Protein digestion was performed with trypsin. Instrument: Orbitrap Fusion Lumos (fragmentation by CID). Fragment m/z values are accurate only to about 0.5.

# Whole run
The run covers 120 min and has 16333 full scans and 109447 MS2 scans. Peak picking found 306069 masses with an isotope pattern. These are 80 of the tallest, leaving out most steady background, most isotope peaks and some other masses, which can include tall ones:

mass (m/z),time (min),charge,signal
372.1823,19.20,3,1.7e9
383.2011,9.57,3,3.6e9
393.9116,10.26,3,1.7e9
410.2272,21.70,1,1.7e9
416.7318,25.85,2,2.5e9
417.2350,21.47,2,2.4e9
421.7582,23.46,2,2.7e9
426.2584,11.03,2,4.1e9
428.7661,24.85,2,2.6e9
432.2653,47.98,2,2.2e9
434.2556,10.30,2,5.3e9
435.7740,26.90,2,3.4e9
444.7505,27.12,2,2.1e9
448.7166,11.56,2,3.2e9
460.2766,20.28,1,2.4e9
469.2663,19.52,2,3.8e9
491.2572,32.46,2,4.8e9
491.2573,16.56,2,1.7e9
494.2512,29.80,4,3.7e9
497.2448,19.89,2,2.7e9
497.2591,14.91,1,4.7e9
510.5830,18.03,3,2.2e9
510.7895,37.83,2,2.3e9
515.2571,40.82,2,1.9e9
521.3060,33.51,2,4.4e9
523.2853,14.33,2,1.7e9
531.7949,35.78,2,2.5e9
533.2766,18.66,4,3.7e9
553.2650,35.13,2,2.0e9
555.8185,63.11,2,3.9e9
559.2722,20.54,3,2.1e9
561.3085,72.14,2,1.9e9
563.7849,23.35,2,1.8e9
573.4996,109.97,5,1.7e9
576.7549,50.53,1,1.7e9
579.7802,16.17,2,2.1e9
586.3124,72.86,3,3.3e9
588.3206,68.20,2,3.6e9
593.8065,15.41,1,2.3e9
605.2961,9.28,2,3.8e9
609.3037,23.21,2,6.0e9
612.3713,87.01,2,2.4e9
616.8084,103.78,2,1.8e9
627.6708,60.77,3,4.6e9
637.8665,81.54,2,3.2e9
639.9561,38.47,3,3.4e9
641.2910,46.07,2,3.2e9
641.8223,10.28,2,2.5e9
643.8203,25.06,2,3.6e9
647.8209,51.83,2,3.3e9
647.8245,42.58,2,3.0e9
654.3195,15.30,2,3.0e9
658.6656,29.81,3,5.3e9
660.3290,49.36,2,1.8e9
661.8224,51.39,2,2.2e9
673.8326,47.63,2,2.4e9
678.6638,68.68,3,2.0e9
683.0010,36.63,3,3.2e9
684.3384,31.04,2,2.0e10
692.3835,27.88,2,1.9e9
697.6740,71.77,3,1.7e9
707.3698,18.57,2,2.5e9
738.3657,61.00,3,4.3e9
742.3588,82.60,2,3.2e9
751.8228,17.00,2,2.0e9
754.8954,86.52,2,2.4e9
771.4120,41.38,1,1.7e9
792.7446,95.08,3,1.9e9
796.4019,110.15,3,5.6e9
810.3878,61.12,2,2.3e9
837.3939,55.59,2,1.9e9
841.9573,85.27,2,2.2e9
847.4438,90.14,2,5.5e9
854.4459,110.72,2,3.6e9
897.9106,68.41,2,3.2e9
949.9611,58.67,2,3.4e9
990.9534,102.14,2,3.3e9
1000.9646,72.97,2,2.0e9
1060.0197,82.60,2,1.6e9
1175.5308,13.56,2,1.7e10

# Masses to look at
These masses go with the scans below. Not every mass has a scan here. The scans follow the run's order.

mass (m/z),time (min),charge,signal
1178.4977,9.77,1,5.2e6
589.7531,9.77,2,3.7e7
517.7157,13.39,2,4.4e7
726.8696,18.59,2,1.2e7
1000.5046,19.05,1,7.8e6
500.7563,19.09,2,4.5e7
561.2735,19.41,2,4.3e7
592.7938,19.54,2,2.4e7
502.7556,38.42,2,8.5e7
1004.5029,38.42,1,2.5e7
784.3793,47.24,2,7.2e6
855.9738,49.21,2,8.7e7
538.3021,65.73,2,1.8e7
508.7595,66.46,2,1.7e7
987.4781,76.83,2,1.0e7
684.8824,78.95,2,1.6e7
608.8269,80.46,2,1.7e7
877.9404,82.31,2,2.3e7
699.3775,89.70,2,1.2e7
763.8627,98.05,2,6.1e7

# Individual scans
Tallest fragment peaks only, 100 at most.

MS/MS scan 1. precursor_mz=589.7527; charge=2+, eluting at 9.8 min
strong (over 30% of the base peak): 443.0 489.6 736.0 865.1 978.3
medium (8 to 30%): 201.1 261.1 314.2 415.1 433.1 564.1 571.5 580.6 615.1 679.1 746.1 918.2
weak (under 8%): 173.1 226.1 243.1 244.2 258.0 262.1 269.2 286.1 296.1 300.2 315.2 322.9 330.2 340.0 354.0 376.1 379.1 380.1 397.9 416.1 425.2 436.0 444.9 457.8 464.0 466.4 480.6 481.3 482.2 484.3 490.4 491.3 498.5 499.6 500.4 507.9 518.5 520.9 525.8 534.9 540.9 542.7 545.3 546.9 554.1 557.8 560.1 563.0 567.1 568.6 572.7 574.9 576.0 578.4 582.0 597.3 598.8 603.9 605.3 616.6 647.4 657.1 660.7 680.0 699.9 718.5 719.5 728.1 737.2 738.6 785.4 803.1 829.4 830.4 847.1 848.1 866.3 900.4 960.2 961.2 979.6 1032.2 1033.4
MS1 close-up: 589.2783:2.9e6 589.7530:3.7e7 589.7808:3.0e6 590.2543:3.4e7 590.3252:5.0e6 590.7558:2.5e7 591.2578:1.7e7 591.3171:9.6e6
Ranking:
  AEIEGDMGDNK, probability 0.99
Peak annotations: {"y9^2": 489.6, "y7": 736.0, "y8": 865.1, "y9": 978.3, "b4": 443.0, "parent-H2O^2": 580.6, "b2": 201.1, "b3": 314.2, "y4": 433.1, "y5": 564.1, "b7": 746.1, "b6": 615.1, "b9": 918.2, "y2": 261.1, "y6": 679.1, "a4 or y4-H2O": 415.1, "y10^2": 554.1, "y2-H2O": 243.1, "a3": 286.1, "a2": 173.1, "b8": 803.1, "b10": 1032.2, "b4-H2O": 425.2, "y3": 376.1, "b7-H2O": 728.1, "y8-H2O": 847.1, "y7 M+1": 737.2, "b6-H2O": 597.3, "y6^2": 340.0, "y6 M+1": 680.0}

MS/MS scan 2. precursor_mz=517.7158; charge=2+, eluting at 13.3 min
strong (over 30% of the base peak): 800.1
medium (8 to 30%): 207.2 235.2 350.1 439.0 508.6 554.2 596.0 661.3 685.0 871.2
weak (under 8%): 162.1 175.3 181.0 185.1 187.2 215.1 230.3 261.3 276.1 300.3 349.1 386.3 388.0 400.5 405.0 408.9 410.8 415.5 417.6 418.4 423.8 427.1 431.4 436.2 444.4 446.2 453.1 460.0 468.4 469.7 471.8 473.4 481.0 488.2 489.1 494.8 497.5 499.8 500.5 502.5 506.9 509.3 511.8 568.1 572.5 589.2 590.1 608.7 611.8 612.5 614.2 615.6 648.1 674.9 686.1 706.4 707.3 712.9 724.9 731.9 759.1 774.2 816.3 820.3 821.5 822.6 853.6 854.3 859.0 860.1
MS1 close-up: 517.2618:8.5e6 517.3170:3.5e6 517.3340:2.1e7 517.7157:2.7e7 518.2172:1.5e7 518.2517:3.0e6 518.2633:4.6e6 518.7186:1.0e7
Ranking:
  YADMDYTR, probability 0.99
Peak annotations: {"y6": 800.1, "b2": 235.2, "parent-H2O^2": 508.6, "y4": 554.2, "y5": 685.0, "a2": 207.2, "b3": 350.1, "y3": 439.0, "y7": 871.2, "b5": 596.0, "b4": 481.0, "b7": 860.1, "y7^2": 436.2, "y2": 276.1, "a4": 453.1, "y5 M+1": 686.1}

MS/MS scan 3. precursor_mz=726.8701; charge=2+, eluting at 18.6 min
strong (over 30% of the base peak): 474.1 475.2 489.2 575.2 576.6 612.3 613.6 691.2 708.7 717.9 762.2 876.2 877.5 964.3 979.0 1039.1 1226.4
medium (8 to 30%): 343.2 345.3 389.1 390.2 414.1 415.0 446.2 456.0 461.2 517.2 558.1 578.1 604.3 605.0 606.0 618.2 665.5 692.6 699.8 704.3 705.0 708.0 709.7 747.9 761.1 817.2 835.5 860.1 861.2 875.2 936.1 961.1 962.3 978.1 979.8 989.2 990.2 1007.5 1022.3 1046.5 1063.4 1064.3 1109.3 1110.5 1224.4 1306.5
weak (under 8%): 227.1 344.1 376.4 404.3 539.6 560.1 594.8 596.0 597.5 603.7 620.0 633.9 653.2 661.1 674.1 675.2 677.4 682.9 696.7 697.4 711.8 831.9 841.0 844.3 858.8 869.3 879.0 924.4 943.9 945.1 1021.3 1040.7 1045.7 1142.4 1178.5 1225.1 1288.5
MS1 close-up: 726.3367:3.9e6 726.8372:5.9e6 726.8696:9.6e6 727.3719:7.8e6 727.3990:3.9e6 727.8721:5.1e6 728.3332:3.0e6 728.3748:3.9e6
Ranking:
  IIYVSDGSTAGNQK, probability 0.99
Peak annotations: {"y10": 964.3, "y12^2": 613.6, "parent-H2O^2": 717.9, "y8": 762.2, "b6": 691.2, "y12": 1226.4, "b4": 489.2, "b3": 390.2, "y4": 446.2, "y11": 1063.4, "y5": 517.2, "y6": 618.2, "b10": 1007.5, "y11 M+1": 1064.3, "y3": 389.1, "a4": 461.2, "b13": 1306.5, "b12": 1178.5, "b13-H2O": 1288.5, "b2": 227.1}

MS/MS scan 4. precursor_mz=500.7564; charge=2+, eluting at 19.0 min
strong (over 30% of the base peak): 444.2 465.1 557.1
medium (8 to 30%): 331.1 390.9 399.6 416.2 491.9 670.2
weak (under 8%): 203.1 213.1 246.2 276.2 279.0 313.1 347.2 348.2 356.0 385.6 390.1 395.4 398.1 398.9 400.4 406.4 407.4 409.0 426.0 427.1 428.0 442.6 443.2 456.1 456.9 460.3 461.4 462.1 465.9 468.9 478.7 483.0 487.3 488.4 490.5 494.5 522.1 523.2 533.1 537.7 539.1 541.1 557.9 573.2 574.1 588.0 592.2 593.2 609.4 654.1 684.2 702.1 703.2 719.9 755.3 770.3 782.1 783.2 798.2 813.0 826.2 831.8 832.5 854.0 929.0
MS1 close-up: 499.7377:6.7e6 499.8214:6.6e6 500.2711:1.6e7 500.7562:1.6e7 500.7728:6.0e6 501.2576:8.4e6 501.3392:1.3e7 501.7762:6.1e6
Ranking:
  SDQLPDVAR, probability 0.99
Peak annotations: {"y5": 557.1, "b4": 444.2, "parent-H2O^2": 491.9, "y7^2": 399.6, "y6": 670.2, "b3": 331.1, "y7-H2O^2": 390.9, "a4": 416.2, "y4": 460.3, "y5 M+1": 557.9, "b7": 755.3, "y2": 246.2, "b5": 541.1, "y4 M+1": 461.4}

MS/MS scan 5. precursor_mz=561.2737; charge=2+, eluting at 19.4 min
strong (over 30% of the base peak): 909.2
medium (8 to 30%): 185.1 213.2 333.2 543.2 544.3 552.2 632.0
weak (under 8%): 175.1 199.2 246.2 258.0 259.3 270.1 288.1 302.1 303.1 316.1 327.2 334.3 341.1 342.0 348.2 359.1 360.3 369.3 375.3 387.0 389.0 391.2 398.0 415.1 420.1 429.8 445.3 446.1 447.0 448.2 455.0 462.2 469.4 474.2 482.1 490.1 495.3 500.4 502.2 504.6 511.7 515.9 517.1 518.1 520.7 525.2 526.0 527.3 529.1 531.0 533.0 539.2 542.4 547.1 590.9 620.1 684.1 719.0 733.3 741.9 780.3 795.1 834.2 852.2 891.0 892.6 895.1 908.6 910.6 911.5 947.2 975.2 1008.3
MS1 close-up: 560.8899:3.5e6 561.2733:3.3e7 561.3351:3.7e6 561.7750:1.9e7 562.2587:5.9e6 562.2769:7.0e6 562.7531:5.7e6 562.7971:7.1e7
Ranking:
  IVGGYTC[Nethylmaleimide]QR, probability 0.99
Peak annotations: {"y7": 909.2, "b2": 213.2, "parent-H2O^2": 552.2, "y4": 632.0, "a2": 185.1, "y6": 852.2, "y8^2": 504.6, "b5": 490.1, "y7^2": 455.0, "y5": 795.1, "y3": 531.0, "a5": 462.2, "y1": 175.1, "y8": 1008.3, "y5^2": 398.0, "b3": 270.1}

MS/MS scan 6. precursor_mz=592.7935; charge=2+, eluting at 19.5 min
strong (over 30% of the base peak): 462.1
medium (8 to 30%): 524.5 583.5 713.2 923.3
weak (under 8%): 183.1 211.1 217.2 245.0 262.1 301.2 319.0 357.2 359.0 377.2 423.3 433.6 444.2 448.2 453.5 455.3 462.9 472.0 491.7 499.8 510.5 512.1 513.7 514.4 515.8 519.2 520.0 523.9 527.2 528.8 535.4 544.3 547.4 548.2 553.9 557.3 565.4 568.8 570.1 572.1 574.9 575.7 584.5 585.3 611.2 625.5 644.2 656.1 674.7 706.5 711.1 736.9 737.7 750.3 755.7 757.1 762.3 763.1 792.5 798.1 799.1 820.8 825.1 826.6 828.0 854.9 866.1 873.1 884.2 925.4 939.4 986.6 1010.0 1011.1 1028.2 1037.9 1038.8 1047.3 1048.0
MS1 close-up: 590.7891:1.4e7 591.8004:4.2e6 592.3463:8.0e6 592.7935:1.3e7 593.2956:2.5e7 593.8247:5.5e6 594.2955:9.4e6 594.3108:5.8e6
Ranking:
  FNPIGAHESGR, probability 0.99
Peak annotations: {"y9^2": 462.1, "y9": 923.3, "parent-H2O^2": 583.5, "y7": 713.2, "b2": 262.1, "b4": 472.0, "y5": 585.3, "y10^2": 519.2, "y6": 656.1, "a4": 444.2, "b8": 866.1, "y4": 448.2, "b5-NH3": 512.1, "b3": 359.0, "y7^2": 357.2}

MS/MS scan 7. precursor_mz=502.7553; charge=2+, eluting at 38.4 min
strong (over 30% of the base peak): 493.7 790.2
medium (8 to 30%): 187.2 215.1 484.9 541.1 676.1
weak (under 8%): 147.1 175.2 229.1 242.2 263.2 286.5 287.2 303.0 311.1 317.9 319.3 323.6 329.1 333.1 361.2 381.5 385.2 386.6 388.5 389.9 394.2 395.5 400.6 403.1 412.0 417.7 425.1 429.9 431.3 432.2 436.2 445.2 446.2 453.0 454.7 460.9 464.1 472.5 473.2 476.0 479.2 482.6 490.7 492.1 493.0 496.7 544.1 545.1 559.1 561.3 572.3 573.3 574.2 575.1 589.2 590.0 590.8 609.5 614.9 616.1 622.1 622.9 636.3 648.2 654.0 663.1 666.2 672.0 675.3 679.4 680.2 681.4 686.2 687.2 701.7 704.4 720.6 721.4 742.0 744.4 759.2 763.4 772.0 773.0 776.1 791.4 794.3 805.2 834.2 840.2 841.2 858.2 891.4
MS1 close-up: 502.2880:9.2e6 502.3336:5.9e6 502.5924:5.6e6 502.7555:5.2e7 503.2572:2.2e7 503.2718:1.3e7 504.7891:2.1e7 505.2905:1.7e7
Ranking:
  DVNTELWK, probability 0.99
Peak annotations: {"y6": 790.2, "parent-H2O^2": 493.7, "a2": 187.2, "b2": 215.1, "b5-H2O": 541.1, "y5": 676.1, "y3": 446.2, "b7": 858.2, "b3": 329.1, "y6 M+1": 791.4, "y2": 333.1, "b4": 429.9, "y4": 575.1, "b6": 672.0, "b5": 559.1, "y1": 147.1, "b7-H2O": 840.2}

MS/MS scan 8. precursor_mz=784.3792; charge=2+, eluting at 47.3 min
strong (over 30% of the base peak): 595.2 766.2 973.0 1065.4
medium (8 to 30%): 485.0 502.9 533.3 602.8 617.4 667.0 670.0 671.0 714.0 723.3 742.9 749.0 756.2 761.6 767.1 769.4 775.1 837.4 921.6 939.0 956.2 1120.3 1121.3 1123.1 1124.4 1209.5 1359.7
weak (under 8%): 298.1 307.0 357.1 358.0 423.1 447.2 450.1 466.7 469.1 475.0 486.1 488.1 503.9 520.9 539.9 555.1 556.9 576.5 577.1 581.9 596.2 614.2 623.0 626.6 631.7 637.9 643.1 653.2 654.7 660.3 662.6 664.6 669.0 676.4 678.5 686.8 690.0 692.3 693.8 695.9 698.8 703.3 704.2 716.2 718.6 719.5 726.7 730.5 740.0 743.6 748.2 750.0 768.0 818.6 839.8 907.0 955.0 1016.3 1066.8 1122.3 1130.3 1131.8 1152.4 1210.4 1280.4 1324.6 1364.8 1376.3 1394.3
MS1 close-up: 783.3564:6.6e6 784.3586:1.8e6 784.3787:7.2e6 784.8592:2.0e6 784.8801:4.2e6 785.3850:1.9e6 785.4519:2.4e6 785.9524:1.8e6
Ranking:
  NEDGSPMNQPPLLR, probability 0.98
Peak annotations: {"y5": 595.2, "y9": 1065.4, "b9": 973.0, "b5": 502.9, "parent-H2O^2": 775.1, "b9-NH3": 956.2, "y7": 837.4, "b7-NH3": 714.0, "b5-H2O": 485.0, "y11": 1209.5, "y6": 723.3, "y9^2": 533.3, "y5 M+1": 596.2, "b12": 1280.4, "b6-H2O": 581.9, "y10": 1152.4, "y12": 1324.6, "y11 M+1": 1210.4, "a5": 475.0, "b5 M+1": 503.9}

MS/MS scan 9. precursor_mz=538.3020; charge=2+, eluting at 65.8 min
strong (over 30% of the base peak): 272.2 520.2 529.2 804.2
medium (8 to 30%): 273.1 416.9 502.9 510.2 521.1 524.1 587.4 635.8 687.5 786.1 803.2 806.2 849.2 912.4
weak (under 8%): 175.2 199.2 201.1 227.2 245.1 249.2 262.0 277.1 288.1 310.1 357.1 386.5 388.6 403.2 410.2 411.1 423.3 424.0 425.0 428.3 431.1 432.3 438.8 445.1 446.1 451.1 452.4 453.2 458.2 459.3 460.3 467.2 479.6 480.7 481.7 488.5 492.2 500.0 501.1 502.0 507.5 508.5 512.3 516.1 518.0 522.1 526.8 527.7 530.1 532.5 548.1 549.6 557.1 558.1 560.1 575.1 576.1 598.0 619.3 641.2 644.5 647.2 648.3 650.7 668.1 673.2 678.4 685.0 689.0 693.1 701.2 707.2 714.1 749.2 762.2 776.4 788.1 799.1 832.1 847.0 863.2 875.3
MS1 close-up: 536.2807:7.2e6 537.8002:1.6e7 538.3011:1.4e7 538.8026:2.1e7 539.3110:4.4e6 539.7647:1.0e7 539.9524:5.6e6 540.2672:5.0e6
Ranking: unassigned

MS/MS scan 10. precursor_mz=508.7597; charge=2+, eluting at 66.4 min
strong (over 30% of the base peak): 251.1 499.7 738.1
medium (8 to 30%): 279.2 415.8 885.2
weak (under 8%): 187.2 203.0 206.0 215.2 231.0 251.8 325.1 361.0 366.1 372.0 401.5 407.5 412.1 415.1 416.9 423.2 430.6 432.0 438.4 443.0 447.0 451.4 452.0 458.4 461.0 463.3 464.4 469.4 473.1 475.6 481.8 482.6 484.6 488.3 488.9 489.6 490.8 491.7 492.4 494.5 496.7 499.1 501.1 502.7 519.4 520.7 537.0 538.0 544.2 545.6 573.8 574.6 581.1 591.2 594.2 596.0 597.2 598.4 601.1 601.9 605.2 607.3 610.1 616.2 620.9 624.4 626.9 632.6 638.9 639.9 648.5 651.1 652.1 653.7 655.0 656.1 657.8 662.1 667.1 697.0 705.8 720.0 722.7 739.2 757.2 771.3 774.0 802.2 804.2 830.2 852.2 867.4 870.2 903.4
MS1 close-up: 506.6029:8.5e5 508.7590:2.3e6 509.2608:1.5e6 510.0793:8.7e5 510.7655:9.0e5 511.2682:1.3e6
Ranking:
  MFSIDYIK, probability 0.99
Peak annotations: {"y6": 738.1, "parent-H2O^2": 499.7, "a2": 251.1, "b2": 279.2, "y7": 885.2, "y5": 651.1, "y4": 538.0, "y3": 423.2, "b3": 366.1, "b7": 870.2, "b5": 594.2, "b4-H2O": 461.0, "y7-H2O": 867.4, "y5 M+1": 652.1}

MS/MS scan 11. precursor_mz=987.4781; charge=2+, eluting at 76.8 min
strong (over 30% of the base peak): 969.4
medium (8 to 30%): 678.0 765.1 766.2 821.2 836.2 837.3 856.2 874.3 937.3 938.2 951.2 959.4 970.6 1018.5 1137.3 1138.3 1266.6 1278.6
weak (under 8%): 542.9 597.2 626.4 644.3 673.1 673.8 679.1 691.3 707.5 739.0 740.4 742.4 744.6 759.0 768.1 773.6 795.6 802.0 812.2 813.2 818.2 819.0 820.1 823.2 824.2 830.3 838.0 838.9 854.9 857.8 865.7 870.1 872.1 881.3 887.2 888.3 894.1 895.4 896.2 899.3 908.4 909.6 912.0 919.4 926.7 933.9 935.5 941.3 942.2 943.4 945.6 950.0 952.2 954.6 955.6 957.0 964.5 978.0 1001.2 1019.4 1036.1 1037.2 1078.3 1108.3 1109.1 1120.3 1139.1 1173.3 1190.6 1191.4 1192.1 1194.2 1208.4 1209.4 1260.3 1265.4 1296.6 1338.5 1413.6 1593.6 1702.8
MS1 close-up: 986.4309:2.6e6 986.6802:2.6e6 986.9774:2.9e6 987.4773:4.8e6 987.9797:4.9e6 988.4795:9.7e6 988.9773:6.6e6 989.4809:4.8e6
Ranking:
  SIMQ[Deamidated]TFGATVTASPSMSTR, probability 0.90
Peak annotations: {"y7": 765.1, "y6": 678.0, "y9": 937.3, "b11": 1138.3, "y11": 1137.3, "y8": 836.2, "b13-H2O": 1278.6, "b10": 1037.2, "y6 M+1": 679.1, "y13": 1265.4, "y12": 1208.4, "y8-H2O": 818.2, "b16-H2O": 1593.6}

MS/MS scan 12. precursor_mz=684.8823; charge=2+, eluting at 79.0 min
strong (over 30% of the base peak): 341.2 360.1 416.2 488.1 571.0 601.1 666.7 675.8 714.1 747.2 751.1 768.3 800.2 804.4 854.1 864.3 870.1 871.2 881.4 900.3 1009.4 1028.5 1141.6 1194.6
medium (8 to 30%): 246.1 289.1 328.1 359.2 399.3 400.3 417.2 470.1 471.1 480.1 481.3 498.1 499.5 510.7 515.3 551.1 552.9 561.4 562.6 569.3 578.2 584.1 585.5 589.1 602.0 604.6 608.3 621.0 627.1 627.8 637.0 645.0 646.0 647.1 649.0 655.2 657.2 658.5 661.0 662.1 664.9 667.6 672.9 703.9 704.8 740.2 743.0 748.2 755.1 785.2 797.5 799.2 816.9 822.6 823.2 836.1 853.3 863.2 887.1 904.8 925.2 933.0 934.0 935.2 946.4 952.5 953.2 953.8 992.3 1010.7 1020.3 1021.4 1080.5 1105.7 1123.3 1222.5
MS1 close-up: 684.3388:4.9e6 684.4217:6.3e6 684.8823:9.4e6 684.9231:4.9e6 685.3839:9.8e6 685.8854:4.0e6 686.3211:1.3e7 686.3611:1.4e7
Ranking:
  NLLQDALLQANR, probability 0.99
Peak annotations: {"y4": 488.1, "y9": 1028.5, "parent-H2O^2": 675.8, "y5": 601.1, "y3": 360.1, "b9": 1009.4, "y8": 900.3, "y10": 1141.6, "b8": 881.4, "b7": 768.3, "b3": 341.2, "y6": 714.1, "b11": 1194.6, "b6": 655.2, "y2": 289.1, "b10": 1080.5, "b5": 584.1, "y4-H2O": 470.1, "y11^2": 627.8, "y5 M+1": 602.0}

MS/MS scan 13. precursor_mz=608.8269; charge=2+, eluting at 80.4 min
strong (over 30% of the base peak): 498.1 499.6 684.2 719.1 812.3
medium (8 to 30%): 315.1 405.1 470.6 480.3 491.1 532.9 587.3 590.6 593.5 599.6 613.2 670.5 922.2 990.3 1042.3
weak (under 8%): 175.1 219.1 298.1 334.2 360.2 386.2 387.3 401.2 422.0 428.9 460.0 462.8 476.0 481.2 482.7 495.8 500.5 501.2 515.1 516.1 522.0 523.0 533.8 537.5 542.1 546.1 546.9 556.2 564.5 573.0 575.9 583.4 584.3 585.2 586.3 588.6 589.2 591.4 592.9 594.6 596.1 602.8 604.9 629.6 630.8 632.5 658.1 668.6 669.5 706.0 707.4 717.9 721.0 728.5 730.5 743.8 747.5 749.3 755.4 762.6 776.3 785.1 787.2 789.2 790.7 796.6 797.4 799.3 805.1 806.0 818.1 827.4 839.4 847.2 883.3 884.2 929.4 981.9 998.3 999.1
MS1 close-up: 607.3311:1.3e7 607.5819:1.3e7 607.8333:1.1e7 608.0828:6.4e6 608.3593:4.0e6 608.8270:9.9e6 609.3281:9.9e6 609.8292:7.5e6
Ranking:
  AFWQADPLIR, probability 0.99
Peak annotations: {"y8^2": 499.6, "y4": 498.1, "y6": 684.2, "b6": 719.1, "y7": 812.3, "parent-H2O^2": 599.6, "b4": 532.9, "y5": 613.2, "b9": 1042.3, "b3": 405.1, "y4-H2O": 480.3, "b8": 929.4, "y3": 401.2, "b4-NH3": 516.1, "b4 M+1": 533.8, "b4-H2O": 515.1, "y1": 175.1}

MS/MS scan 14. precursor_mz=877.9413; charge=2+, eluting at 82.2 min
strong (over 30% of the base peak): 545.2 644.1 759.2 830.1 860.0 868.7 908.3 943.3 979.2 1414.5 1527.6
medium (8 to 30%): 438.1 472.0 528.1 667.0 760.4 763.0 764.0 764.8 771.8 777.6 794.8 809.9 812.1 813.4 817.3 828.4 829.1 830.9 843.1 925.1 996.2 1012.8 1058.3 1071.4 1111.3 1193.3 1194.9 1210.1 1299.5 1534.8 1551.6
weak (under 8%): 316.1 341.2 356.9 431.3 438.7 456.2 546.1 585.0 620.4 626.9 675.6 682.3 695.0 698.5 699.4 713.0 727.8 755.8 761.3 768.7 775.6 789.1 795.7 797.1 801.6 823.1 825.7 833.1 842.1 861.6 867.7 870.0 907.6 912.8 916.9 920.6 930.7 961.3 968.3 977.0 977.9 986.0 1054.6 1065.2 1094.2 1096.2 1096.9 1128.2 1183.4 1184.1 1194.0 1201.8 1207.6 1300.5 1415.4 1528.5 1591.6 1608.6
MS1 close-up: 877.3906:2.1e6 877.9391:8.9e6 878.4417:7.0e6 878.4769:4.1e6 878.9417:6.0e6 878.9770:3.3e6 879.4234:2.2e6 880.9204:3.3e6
Ranking:
  QVIDC[Nethylmaleimide]QLADVNNLGK, probability 0.99
Peak annotations: {"y7": 759.2, "y8": 830.1, "parent-H2O^2": 868.7, "y5": 545.2, "y6": 644.1, "y9": 943.3, "y13": 1527.6, "b8-NH3": 979.2, "y12": 1414.5, "y11": 1299.5, "b8": 996.2, "b6": 812.1, "b7": 925.1, "b10": 1210.1, "b13": 1551.6, "y13^2": 764.0, "b9": 1111.3, "y9^2": 472.0, "b5-NH3": 667.0, "b4-H2O": 438.1, "b10-NH3": 1193.3, "y10": 1071.4, "y5-NH3": 528.1, "y13 M+1": 1528.5, "y5 M+1": 546.1, "y11 M+1": 1300.5, "y12 M+1": 1415.4, "b9-NH3": 1094.2, "b14-NH3": 1591.6}

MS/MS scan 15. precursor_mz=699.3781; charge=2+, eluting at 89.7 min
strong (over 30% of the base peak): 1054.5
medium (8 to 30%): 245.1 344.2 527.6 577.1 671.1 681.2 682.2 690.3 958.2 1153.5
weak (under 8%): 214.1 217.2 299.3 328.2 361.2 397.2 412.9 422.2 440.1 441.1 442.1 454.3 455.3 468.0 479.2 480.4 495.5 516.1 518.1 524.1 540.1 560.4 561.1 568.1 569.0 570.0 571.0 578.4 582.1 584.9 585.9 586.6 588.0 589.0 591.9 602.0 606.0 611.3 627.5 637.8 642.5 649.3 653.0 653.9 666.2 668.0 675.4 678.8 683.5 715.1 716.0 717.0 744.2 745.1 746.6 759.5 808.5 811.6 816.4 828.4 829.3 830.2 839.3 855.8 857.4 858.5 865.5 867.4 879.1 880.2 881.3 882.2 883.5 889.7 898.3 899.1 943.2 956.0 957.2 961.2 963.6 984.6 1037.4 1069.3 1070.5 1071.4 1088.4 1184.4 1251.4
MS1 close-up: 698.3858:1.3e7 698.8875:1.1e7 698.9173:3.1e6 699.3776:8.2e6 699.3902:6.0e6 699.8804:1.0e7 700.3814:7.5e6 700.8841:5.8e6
Ranking:
  IMVPFQLTGTYK, probability 0.99
Peak annotations: {"y9": 1054.5, "y10^2": 577.1, "y9^2": 527.6, "y10": 1153.5, "b2": 245.1, "b3": 344.2, "parent-H2O^2": 690.3, "b10-NH3": 1071.4, "y5": 569.0, "b11": 1251.4, "y4": 468.0, "y9-NH3": 1037.4, "b10": 1088.4}

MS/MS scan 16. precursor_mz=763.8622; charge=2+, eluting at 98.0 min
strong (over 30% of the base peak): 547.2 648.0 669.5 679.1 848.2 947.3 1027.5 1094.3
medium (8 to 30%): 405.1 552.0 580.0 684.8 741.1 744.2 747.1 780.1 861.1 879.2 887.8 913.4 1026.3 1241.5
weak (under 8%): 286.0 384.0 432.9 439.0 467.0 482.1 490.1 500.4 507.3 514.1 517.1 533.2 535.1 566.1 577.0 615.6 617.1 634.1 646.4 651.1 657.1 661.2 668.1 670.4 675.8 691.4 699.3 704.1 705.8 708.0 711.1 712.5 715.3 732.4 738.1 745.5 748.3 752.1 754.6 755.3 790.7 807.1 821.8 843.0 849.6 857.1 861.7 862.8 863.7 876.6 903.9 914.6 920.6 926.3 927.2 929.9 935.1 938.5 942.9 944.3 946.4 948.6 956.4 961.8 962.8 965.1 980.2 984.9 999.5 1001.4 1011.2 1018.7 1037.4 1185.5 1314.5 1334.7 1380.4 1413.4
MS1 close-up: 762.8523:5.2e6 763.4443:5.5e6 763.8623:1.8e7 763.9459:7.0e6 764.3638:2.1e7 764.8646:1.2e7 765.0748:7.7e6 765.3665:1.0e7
Ranking:
  LGDFFVTVTGC[Nethylmaleimide]DK, probability 0.99
Peak annotations: {"y7": 848.2, "y8": 947.3, "b6": 679.1, "y9": 1094.3, "y5": 648.0, "y4": 547.2, "y6": 747.1, "b5": 580.0, "b8-H2O": 861.1, "b8": 879.2, "a4": 405.1, "a5": 552.0, "b7": 780.1, "y10": 1241.5, "b9": 980.2, "b4": 432.9, "b3": 286.0, "y3": 490.1, "b6-H2O": 661.2, "b12": 1380.4, "y12": 1413.4, "b10": 1037.4}

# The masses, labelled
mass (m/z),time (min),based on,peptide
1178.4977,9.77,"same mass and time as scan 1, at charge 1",AEIEGDMGDNK
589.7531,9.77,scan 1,AEIEGDMGDNK
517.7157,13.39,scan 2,YADMDYTR
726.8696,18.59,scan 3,IIYVSDGSTAGNQK
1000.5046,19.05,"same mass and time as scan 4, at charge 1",SDQLPDVAR
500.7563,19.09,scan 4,SDQLPDVAR
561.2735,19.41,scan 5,IVGGYTC[Nethylmaleimide]QR
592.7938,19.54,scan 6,FNPIGAHESGR
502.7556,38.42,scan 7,DVNTELWK
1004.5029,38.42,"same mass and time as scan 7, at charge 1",DVNTELWK
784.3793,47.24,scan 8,NEDGSPMNQPPLLR
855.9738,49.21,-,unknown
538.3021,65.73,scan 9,unknown
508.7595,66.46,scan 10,MFSIDYIK
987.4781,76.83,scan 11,SIMQ[Deamidated]TFGATVTASPSMSTR
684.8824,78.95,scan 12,NLLQDALLQANR
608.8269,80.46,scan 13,AFWQADPLIR
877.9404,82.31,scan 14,QVIDC[Nethylmaleimide]QLADVNNLGK
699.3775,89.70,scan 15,IMVPFQLTGTYK
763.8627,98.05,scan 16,LGDFFVTVTGC[Nethylmaleimide]DK